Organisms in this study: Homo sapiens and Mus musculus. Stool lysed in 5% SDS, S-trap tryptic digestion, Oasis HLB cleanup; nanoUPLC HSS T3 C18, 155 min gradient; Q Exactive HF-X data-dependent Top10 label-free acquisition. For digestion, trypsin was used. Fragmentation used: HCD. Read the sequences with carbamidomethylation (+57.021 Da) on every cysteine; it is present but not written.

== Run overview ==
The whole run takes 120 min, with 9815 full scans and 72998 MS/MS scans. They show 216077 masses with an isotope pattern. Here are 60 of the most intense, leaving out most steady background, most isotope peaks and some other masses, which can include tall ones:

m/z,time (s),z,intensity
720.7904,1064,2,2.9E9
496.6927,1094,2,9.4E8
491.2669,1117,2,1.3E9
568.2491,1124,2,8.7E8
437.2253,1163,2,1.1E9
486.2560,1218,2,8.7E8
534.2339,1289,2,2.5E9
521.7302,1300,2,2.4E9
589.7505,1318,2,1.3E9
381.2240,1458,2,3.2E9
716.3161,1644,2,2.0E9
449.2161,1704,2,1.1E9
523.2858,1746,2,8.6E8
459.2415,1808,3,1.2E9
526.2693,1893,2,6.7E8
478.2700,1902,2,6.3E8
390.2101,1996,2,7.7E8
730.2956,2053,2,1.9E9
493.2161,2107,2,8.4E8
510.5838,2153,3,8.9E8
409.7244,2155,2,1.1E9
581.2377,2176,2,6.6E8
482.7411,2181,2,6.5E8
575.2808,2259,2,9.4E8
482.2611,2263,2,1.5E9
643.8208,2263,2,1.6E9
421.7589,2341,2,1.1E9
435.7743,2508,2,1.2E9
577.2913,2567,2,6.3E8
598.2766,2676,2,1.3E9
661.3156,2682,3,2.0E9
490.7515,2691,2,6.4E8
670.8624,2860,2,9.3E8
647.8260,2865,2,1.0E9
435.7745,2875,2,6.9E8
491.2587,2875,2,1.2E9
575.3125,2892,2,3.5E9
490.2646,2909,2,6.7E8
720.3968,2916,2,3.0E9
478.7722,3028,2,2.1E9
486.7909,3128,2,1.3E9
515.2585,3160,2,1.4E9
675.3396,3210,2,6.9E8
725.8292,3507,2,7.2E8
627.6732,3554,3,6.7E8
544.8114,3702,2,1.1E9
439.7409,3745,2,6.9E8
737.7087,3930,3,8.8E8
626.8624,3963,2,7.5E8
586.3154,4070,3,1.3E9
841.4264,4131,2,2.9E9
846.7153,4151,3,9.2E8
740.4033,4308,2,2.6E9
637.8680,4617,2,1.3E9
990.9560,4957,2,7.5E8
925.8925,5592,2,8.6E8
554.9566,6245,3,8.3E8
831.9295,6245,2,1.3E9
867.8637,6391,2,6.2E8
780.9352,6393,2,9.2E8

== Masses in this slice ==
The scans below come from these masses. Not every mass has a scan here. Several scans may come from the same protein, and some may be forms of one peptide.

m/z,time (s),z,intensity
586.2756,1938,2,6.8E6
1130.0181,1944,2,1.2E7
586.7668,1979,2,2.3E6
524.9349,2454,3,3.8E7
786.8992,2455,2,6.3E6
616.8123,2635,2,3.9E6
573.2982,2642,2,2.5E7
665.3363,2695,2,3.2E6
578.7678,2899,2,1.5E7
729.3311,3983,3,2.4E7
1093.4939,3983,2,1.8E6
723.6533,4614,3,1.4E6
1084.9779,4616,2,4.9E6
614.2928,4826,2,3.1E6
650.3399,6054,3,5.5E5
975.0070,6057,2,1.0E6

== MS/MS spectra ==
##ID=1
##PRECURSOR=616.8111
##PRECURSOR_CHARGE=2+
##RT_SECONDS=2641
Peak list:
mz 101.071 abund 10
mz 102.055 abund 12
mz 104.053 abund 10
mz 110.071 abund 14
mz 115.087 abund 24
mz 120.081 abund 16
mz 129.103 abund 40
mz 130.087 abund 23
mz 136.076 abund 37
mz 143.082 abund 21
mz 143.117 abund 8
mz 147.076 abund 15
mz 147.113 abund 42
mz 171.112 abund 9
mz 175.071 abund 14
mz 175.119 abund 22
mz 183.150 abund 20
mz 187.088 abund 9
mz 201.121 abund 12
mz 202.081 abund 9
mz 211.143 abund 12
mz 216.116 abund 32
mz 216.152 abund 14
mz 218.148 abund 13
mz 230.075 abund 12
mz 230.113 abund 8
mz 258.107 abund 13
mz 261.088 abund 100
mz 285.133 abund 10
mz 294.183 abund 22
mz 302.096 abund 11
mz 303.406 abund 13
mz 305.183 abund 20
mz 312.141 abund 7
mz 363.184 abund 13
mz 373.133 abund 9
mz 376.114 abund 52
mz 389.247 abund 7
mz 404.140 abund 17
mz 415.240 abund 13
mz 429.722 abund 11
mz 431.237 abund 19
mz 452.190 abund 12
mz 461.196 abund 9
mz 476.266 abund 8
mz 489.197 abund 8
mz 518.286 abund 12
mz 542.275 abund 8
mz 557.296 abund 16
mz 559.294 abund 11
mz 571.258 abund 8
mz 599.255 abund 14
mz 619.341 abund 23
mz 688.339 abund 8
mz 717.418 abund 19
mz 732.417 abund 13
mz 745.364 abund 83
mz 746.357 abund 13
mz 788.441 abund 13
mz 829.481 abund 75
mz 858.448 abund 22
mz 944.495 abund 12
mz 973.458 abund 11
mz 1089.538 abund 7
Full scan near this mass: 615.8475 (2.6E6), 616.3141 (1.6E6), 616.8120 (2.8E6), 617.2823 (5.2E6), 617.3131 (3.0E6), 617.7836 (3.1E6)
Matched peaks:
E immonium 102.055
a2 147.076
b2 175.071
y1 175.119
y3 389.247
b4 404.140
y7^2+ 415.240
y4 518.286
y5 619.341
y6 732.417
y7 829.481
y8 944.495
Putative peptide: SSNDPLTETIR [0.99]
Source protein: Murinoglobulin-1 (Mug1, P28665, Mus musculus)

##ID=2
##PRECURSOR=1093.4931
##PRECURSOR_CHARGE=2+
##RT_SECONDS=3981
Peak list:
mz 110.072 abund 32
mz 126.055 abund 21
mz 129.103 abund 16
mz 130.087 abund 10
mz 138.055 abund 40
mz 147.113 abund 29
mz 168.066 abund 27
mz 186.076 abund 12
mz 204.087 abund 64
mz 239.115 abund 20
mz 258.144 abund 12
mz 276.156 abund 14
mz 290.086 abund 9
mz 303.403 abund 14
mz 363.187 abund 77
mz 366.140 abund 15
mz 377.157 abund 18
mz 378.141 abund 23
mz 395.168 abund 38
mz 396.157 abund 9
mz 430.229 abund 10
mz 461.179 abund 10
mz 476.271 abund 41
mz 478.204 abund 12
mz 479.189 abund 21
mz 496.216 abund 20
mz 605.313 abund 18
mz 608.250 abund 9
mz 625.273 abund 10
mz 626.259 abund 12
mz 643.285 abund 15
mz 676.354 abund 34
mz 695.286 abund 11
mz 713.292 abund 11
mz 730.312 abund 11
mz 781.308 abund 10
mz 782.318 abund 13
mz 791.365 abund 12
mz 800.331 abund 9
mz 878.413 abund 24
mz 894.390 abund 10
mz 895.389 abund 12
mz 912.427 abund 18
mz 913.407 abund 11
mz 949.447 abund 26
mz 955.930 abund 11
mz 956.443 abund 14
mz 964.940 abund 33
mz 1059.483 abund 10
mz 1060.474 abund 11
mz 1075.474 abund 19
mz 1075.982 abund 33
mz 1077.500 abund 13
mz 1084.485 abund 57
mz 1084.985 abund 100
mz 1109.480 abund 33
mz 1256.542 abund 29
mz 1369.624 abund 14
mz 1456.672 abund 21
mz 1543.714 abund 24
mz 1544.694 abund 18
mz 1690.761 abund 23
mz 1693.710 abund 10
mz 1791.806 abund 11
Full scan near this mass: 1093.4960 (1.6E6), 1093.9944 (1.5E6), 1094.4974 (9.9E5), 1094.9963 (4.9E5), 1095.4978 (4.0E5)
Matched peaks:
H immonium 110.072
y1-H2O 129.103
y1-NH3 130.087
y1 147.113
internal HT 239.115
y2-H2O 258.144
y2 276.156
y3 363.187
b3-H2O 377.157
b3-NH3 378.141
b3 395.168
y4 476.271
b4-H2O 478.204
b4-NH3 479.189
b4 496.216
y5 605.313
b5-H2O 625.273
b5-NH3 626.259
b5 643.285
y6 676.354
b6-NH3 713.292
b6 730.312
b7-NH3 800.331
y8 878.413
b8-H2O 912.427
b8-NH3 913.407
y9 949.447
b17^2+ 955.930
y17^2+ 964.940
b9-H2O 1059.483
b9-NH3 1060.474
b9 1077.500
p-H2O^2+ 1084.485
p-NH3^2+ 1084.985
y10 1109.480
y11 1256.542
y12 1369.624
y13 1456.672
y14 1543.714
y15 1690.761
y16 1791.806
Putative peptide: QEHTFSSLFCASDAEISEK [0.99]
Source protein: Murinoglobulin-1 (Mug1, P28665, Mus musculus)

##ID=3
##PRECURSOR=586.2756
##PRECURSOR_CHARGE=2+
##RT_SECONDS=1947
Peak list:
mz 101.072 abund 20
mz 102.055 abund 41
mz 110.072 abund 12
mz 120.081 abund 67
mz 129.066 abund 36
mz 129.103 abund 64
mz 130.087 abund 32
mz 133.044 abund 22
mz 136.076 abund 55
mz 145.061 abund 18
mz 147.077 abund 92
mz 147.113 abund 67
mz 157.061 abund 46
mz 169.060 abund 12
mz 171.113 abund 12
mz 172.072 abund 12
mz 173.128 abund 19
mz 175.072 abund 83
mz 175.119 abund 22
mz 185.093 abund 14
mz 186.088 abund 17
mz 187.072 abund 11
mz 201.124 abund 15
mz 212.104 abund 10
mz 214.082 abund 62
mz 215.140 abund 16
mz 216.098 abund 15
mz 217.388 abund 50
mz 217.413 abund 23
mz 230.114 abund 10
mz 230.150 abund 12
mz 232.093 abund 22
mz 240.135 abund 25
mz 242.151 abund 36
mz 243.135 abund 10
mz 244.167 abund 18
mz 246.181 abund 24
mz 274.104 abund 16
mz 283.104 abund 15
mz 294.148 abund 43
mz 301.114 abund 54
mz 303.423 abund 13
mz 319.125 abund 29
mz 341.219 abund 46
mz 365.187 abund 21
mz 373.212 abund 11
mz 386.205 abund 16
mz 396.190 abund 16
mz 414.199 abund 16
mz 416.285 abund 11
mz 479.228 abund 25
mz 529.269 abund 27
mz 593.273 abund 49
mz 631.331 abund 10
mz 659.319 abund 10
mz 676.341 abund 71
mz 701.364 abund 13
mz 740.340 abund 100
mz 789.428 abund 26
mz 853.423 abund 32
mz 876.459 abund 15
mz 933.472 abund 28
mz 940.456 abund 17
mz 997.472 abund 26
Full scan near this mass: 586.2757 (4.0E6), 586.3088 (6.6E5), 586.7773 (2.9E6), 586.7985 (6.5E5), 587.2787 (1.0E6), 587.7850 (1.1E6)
Matched peaks:
F immonium 120.081
y1-H2O 129.103
y1-NH3 130.087
internal SG 145.061
a2 147.077
y1 147.113
b2-H2O 157.061
internal SL-CO 173.128
b2 175.072
internal NA 186.088
internal SL 201.124
b3-H2O 214.082
y2-CH4SO 230.150
b3 232.093
y2 294.148
b4-H2O 301.114
b4 319.125
y3 365.187
b5-H2O 414.199
y4 479.228
y5 593.273
y6-CH4SO 676.341
y6 740.340
y7-CH4SO 789.428
y7 853.423
y8-CH4SO 876.459
y8 940.456
y9 997.472
Putative peptide: SSGSLFNNAM[Oxidation]K [0.99]
Source protein: Murinoglobulin-1 (Mug1, P28665, Mus musculus)

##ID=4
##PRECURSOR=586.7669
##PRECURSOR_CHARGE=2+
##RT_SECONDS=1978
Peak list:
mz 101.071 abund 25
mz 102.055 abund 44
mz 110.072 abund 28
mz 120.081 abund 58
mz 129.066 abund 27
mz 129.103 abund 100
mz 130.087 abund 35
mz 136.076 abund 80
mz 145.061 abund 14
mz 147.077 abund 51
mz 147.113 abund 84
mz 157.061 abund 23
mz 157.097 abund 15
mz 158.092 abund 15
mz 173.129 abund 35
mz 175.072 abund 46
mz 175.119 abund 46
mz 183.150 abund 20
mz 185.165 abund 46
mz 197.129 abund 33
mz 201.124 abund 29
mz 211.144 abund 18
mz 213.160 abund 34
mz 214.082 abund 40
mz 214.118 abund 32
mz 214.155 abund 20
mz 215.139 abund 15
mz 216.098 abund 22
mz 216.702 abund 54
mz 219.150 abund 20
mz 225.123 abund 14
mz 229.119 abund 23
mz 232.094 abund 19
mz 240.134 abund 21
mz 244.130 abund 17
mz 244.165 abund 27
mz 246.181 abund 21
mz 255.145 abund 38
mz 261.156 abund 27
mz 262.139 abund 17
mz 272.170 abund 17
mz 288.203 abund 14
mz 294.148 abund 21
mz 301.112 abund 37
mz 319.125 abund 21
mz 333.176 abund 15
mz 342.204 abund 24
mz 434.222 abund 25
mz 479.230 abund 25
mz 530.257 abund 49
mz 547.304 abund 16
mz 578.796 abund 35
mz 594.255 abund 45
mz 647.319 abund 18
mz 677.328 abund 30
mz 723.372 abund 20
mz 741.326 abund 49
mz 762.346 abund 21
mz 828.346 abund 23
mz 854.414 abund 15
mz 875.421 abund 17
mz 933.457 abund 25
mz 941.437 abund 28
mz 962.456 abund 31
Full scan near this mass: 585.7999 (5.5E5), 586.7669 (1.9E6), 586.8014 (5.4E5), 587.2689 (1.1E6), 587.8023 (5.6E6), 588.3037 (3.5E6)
Against scan 3, the neutral mass is about 0.98 Da heavier. Recurring here: that scan's b2, b3, b4, y1, y2 and y4. Moved by the same mass: scan 3's y5 to 594.255, y6 to 741.326, y7 to 854.414, y8 to 941.437.
Matched peaks:
F immonium 120.081
y1-H2O 129.103
y1-NH3 130.087
a2 147.077
y1 147.113
b2-H2O 157.061
b2 175.072
b3-H2O 214.082
b3 232.094
y2 294.148
b4-H2O 301.112
b4 319.125
y4 479.230
y5-CH4SO 530.257
y5 594.255
y6-CH4SO 677.328
y6 741.326
y7 854.414
y8 941.437
Putative peptide: SSGSLFN[Deamidated]NAM[Oxidation]K [0.95]
Source protein: Murinoglobulin-1 (Mug1, P28665, Mus musculus)

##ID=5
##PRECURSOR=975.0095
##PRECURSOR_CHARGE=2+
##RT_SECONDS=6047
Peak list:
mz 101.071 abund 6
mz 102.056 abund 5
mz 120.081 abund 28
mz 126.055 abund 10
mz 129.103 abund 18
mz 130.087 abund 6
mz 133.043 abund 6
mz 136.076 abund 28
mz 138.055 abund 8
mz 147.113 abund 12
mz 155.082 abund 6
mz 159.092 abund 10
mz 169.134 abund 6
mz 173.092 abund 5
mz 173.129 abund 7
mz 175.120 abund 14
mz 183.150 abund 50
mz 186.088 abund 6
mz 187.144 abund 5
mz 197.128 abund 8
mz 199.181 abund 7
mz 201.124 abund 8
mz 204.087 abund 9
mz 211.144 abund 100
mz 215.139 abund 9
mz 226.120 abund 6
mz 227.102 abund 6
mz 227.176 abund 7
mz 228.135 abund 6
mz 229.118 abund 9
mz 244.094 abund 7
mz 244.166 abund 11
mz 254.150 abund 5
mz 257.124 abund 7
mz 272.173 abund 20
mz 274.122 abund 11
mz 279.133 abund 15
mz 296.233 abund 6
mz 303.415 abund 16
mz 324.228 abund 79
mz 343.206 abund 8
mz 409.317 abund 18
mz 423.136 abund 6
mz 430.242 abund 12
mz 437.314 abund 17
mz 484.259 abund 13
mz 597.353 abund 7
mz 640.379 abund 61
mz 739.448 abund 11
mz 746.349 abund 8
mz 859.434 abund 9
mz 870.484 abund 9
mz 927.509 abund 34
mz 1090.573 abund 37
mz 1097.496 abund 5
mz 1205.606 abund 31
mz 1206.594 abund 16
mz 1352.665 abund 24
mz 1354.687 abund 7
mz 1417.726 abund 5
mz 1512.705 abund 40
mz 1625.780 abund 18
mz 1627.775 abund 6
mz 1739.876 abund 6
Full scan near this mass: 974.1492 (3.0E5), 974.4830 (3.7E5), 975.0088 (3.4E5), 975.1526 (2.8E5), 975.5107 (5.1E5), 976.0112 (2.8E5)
Matched peaks:
F immonium 120.081
C(cam) immonium 133.043
Y immonium 136.076
internal VP-CO 169.134
internal IS-CO 173.129
y1 175.120
a2 183.150
internal VP 197.128
internal II-CO 199.181
internal IS 201.124
b2 211.144
internal II 227.176
y2 272.173
internal IC 274.122
a3 296.233
b3 324.228
y3 343.206
a4 409.317
internal CFD 423.136
y4 430.242
b4 437.314
internal PIIC 484.259
b5 597.353
y6 640.379
y7 739.448
b7 859.434
y8 870.484
y9 927.509
y10 1090.573
y11 1205.606
y12 1352.665
y13 1512.705
y14 1625.780
Putative peptide: LPIICFDYGMVPISAPR [0.99]
Source protein: Murinoglobulin-1 (Mug1, P28665, Mus musculus)

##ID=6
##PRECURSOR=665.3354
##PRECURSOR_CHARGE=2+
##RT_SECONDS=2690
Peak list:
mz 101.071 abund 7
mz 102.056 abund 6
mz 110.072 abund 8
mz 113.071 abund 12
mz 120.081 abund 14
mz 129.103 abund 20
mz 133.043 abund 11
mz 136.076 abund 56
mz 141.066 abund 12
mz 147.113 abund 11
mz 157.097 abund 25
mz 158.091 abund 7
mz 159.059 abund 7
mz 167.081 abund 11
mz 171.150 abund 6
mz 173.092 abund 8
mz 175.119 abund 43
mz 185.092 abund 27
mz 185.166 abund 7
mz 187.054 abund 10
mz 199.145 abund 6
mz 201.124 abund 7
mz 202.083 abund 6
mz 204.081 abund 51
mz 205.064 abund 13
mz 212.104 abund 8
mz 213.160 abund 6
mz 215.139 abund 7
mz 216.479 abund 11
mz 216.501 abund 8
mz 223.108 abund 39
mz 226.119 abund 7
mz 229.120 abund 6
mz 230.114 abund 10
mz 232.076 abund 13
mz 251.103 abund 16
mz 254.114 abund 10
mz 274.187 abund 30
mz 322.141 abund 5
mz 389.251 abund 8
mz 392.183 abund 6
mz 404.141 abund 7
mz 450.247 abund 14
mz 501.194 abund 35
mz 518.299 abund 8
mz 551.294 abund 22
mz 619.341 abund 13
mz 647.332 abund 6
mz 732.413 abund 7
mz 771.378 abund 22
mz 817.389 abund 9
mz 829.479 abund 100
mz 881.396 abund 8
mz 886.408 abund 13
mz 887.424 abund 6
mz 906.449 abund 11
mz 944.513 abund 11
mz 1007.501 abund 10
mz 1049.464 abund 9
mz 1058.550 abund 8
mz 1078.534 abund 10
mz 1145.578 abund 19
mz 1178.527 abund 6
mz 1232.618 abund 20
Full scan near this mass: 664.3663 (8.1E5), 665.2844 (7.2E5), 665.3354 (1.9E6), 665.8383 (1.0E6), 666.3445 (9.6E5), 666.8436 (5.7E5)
Compared with scan 1, this peptide measures about 97.05 Da heavier. Recurring here: scan 1's y1, y3, y4, y5, y7 and y8. Shifted by that mass: that scan's b4 to 501.194 (b5 here).
Matched peaks:
E immonium 102.056
a2 157.097
y1-NH3 158.091
b2-H2O 167.081
y1 175.119
b2 185.092
b3-H2O 254.114
y3 389.251
internal SSND 404.141
b5 501.194
y4 518.299
y5 619.341
y7 829.479
y8 944.513
y9 1058.550
y10 1145.578
y11 1232.618
Putative peptide: PSSNDPLTETIR [0.99]
Source protein: Murinoglobulin-1 (Mug1, P28665, Mus musculus)

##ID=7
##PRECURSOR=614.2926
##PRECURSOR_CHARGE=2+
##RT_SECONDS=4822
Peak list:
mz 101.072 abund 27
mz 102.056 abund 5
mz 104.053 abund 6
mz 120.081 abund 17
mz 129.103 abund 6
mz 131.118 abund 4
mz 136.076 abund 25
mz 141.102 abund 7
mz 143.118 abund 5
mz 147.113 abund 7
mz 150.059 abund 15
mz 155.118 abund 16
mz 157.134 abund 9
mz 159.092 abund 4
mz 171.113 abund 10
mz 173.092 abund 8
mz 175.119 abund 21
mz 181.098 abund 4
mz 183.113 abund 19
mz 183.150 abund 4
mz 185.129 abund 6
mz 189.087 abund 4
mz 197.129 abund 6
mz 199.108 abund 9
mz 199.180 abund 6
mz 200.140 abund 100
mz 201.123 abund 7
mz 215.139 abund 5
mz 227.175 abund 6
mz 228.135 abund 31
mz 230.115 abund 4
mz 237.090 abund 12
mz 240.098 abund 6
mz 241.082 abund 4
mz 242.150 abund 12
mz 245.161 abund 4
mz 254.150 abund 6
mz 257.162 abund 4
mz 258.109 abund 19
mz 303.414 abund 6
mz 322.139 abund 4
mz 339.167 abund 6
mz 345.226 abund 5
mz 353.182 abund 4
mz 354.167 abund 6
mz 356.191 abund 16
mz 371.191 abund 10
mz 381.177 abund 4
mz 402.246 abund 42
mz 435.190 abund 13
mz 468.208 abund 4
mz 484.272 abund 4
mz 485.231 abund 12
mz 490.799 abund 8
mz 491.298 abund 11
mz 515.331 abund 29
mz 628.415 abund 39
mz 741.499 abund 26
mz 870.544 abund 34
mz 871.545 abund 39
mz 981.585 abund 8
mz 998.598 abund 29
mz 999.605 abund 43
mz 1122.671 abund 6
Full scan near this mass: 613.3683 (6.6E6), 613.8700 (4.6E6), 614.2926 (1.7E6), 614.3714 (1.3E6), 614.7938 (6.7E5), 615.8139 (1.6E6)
Matched peaks:
M immonium 104.053
Y immonium 136.076
y1 150.059
b2 173.092
y2 237.090
b3-H2O 254.150
y4 435.190
Putative peptide: ATVMNYLPTSM [0.60]
Source protein: Murinoglobulin-1 (Mug1, P28665, Mus musculus) (or a close relative), if the peptide is right

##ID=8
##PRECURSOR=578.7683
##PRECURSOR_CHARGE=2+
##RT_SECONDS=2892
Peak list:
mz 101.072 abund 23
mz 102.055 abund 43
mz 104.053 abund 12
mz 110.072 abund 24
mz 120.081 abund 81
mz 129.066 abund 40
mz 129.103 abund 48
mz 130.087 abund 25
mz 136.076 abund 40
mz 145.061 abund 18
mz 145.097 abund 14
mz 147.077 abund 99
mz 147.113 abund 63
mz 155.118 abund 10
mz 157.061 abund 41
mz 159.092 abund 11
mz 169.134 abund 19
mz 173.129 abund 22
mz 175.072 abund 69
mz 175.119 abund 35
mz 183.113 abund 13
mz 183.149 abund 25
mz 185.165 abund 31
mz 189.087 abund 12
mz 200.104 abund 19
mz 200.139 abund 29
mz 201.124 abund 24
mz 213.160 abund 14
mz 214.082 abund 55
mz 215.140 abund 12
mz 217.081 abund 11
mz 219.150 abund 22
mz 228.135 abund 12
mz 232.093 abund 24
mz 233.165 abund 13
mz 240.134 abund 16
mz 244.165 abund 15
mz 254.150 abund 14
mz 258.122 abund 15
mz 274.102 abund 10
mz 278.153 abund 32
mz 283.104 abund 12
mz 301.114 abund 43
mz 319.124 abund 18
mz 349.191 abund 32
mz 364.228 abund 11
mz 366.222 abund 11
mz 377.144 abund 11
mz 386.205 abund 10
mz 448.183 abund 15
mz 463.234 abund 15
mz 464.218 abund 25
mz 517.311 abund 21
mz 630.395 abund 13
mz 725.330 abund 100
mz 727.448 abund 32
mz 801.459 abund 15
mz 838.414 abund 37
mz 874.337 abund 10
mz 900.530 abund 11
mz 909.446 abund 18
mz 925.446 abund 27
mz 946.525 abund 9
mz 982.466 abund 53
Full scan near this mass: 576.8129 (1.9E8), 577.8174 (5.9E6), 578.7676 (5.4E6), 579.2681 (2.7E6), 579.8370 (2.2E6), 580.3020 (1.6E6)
Compared with scan 4, the neutral mass is about 16.00 Da lighter. Shared peaks include scan 4's b2, b3, b4 and y1. Shifted by that mass: scan 4's y2 to 278.153, y4 to 463.234, y6 to 725.330, y7 to 838.414, y8 to 925.446.
Matched peaks:
M immonium 104.053
F immonium 120.081
y1-H2O 129.103
y1-NH3 130.087
internal SG 145.061
a2 147.077
y1 147.113
b2-H2O 157.061
internal SL-CO 173.129
b2 175.072
internal SL-H2O 183.113
internal SL 201.124
b3-H2O 214.082
b3 232.093
y2 278.153
b4-H2O 301.114
b4 319.124
y3 349.191
internal FN[Deamidated]N 377.144
internal FN[Deamidated]NA 448.183
y4 463.234
y6 725.330
y7 838.414
y8 925.446
y9 982.466
Putative peptide: SSGSLFN[Deamidated]NAMK [0.50]; alternatively SSGSLFNN[Deamidated]AMK [0.50]
Source protein: Murinoglobulin-1 (Mug1, P28665, Mus musculus)

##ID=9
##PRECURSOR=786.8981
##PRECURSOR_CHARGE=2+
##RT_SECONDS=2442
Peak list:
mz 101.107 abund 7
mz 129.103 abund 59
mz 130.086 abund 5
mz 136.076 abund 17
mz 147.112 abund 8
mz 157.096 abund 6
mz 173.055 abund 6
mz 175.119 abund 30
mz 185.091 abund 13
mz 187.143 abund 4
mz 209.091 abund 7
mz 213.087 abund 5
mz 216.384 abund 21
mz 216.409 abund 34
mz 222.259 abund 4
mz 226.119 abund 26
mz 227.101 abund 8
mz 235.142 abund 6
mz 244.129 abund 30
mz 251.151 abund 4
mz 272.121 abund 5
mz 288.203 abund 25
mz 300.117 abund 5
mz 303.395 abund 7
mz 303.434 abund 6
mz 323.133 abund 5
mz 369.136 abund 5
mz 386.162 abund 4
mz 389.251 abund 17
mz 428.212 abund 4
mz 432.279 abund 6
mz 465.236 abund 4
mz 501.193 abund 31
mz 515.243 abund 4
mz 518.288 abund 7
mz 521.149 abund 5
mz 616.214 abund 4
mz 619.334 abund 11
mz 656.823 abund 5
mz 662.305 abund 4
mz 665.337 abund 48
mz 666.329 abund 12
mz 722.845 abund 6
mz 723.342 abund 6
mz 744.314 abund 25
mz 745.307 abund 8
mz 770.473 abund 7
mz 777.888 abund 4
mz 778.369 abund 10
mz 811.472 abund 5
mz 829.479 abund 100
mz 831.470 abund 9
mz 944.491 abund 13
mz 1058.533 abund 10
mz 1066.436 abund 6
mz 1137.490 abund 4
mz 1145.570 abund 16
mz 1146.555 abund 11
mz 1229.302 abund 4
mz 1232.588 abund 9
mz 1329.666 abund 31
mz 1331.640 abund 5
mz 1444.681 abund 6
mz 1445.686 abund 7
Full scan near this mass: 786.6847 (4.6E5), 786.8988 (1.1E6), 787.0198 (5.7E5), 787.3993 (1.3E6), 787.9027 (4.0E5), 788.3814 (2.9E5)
Against scan 6, the neutral mass is about 243.13 Da heavier. Shared peaks include that scan's y1, y3, y4, y5, y7, y9 and y10. Moved by the same mass: scan 6's b2 to 428.212 (b4 here), b5 to 744.314 (b7 here).
Matched peaks:
a1 101.107
internal PS-CO 157.096
y1 175.119
internal PS 185.091
internal DP 213.087
b2-H2O 226.119
b2-NH3 227.101
b2 244.129
internal PSS 272.121
y2 288.203
internal DPS 300.117
internal PSSN 386.162
y3 389.251
b4 428.212
internal PSSND 501.193
b5 515.243
y4 518.288
y5 619.334
y12-NH3^2+ 656.823
y12^2+ 665.337
y13^2+ 722.845
y13^2+ iso1 723.342
b7 744.314
p-H2O^2+ 777.888
p-NH3^2+ 778.369
y7-H2O 811.472
y7 829.479
y8 944.491
y9 1058.533
y10 1145.570
y11 1232.588
y12 1329.666
y13 1444.681
y13 iso1 1445.686
Putative peptide: KDPSSNDPLTETIR [0.99]
Source protein: Murinoglobulin-1 (Mug1, P28665, Mus musculus)

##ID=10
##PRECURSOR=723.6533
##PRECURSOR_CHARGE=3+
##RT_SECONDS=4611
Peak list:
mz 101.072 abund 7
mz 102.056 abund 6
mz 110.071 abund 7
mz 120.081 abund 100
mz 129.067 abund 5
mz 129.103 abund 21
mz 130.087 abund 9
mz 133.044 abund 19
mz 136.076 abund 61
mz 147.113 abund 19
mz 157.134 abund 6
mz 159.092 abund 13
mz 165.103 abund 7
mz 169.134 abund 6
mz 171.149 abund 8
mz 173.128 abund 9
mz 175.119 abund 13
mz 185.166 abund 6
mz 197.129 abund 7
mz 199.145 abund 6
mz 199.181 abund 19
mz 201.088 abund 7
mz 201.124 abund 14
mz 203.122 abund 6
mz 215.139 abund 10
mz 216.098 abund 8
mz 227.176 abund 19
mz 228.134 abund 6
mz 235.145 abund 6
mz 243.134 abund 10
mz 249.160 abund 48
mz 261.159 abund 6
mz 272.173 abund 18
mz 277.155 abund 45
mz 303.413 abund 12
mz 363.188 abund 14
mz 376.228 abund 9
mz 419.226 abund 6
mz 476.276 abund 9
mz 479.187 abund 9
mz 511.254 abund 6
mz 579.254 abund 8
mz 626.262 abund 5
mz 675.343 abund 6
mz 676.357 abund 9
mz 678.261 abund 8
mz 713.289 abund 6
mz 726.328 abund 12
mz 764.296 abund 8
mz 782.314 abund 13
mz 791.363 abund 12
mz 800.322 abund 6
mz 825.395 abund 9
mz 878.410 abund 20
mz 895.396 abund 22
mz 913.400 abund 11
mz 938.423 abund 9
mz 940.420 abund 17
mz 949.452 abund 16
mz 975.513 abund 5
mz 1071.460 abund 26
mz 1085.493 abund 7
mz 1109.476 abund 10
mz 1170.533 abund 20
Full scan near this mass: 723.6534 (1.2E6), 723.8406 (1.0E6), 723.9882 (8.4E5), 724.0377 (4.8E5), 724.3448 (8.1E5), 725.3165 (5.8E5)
Relative to scan 2, this peptide measures about 17.03 Da lighter. The peaks in common include scan 2's y1, y3, y4, y6, y8, y9 and y10. Shifted by that mass: scan 2's b4 to 479.187, b5 to 626.262, b6 to 713.289.
Matched peaks:
Q immonium 101.072
E immonium 102.056
H immonium 110.071
F immonium 120.081
y1-H2O 129.103
y1-NH3 130.087
C(cam) immonium 133.044
y1 147.113
y3 363.188
y4 476.276
b4 479.187
b5 626.262
y6 676.357
b6 713.289
b7-H2O 782.314
y7 791.363
b7 800.322
y8 878.410
b8-H2O 895.396
b8 913.400
y9 949.452
y10 1109.476
Putative peptide: [Gln->pyro-Glu]-QEHTFSSLFCASDAEISEK [0.99]
Source protein: Murinoglobulin-1 (Mug1, P28665, Mus musculus)

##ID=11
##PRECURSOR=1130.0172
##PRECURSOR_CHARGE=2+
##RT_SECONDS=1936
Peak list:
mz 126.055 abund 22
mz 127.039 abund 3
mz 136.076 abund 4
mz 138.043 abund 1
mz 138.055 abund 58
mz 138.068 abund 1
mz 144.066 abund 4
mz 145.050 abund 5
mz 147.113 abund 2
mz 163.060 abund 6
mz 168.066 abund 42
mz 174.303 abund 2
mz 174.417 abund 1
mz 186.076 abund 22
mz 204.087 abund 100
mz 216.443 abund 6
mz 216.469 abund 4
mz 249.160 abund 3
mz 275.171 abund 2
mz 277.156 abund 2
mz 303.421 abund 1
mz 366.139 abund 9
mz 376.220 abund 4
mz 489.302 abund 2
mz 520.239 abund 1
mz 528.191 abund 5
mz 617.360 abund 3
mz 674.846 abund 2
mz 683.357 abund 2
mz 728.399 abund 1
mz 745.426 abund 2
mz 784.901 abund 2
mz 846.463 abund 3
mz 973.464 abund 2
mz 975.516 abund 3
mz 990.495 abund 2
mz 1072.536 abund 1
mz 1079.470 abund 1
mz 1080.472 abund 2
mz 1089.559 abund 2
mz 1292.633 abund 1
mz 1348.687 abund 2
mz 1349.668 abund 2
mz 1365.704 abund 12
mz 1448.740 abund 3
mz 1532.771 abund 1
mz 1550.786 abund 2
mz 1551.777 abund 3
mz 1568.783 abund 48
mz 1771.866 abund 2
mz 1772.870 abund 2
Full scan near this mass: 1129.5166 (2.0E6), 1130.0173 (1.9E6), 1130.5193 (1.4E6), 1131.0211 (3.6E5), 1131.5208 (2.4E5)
Matched peaks:
Y immonium 136.076
ox HexNAc fragment 138.055
ox HexNAc fragment 144.066
y1 147.113
ox HexNAc-2H2O 168.066
ox HexNAc-H2O 186.076
ox HexNAc 204.087
a2 249.160
y2 275.171
b2 277.156
ox HexHexNAc 366.139
y3 376.220
y4 489.302
b4 520.239
ox Hex2HexNAc 528.191
y5 617.360
Y0^2+ 683.357
y6-NH3 728.399
y6 745.426
Y1^2+ 784.901
y7 846.463
b8-NH3 973.464
y8 975.516
b8 990.495
y9-NH3 1072.536
y9 1089.559
Y0 1365.704
Y1 1568.783
Y2 1771.866
Y2 iso1 1772.870
Putative peptide: YLN[Glycan:HexNAc2Hex3]ETQQLTQK with an M+1 precursor [0.90]
Source protein: Murinoglobulin-1 (Mug1, P28665, Mus musculus)

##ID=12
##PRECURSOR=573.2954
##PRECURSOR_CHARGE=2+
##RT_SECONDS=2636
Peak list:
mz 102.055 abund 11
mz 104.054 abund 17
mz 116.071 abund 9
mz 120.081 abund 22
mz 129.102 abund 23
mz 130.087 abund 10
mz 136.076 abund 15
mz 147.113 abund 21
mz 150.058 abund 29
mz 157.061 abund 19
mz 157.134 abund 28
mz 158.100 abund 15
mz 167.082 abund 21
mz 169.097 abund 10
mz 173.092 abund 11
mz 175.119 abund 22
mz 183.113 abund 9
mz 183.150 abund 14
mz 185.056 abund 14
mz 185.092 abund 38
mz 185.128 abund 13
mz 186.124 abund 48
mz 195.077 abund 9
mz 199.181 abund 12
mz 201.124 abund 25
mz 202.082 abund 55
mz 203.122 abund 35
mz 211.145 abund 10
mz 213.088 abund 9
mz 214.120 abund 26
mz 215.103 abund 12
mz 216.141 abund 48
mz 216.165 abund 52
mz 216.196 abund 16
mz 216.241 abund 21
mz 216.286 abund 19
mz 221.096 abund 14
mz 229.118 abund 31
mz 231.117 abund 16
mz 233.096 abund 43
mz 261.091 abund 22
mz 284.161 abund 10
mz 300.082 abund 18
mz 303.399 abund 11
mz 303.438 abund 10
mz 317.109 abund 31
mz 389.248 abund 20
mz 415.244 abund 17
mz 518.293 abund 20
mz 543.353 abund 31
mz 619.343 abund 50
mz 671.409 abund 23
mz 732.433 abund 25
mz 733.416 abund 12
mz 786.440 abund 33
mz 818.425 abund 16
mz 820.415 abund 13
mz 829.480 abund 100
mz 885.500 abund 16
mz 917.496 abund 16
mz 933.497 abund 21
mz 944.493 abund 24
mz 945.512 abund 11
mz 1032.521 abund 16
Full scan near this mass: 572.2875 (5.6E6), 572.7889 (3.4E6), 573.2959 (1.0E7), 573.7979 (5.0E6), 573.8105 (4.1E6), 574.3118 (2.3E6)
Compared with scan 1, this peptide measures about 87.03 Da lighter. The peaks in common include that scan's y1, y3, y4, y5, y6, y7 and y7^2+. Moved by the same mass: scan 1's b4 to 317.109 (b3 here).
Matched peaks:
E immonium 102.055
y1 175.119
b2-NH3 185.056
b2 202.082
b3-NH3 300.082
b3 317.109
y3 389.248
y7^2+ 415.244
y4 518.293
y5 619.343
y6 732.433
y7 829.480
Putative peptide: SNDPLTETIR [0.99]
Source protein: Murinoglobulin-1 (Mug1, P28665, Mus musculus)

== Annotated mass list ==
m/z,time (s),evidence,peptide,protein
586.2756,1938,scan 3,SSGSLFNNAM[Oxidation]K,Mug1
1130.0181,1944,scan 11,YLN[Glycan:HexNAc2Hex3]ETQQLTQK with an M+1 precursor,Mug1
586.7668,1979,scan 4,SSGSLFN[Deamidated]NAM[Oxidation]K,Mug1
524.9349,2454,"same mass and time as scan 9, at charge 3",KDPSSNDPLTETIR,Mug1
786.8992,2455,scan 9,KDPSSNDPLTETIR,Mug1
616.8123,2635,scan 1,SSNDPLTETIR,Mug1
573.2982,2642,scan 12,SNDPLTETIR,Mug1
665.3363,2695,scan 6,PSSNDPLTETIR,Mug1
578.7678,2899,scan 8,SSGSLFN[Deamidated]NAMK (site uncertain),Mug1
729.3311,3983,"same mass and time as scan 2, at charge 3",QEHTFSSLFCASDAEISEK,Mug1
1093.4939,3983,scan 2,QEHTFSSLFCASDAEISEK,Mug1
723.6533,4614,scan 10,[Gln->pyro-Glu]-QEHTFSSLFCASDAEISEK,Mug1
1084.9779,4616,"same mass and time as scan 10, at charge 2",[Gln->pyro-Glu]-QEHTFSSLFCASDAEISEK,Mug1
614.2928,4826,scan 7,ATVMNYLPTSM (uncertain),"Mug1 (or a close relative), if the peptide is right"
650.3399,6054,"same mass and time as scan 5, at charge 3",LPIICFDYGMVPISAPR,Mug1
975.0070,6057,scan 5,LPIICFDYGMVPISAPR,Mug1

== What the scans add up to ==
- Scans 1, 2, 3, 4, 5, 6, 8, 9, 10, 11 and 12: 8 peptides of Murinoglobulin-1 (Mug1, P28665, Mus musculus). These scans cover residues 676-692, 721-734, 914-932, 991-1001 and 1084-1094 of its 1476 residues. Scan 7 may belong here too.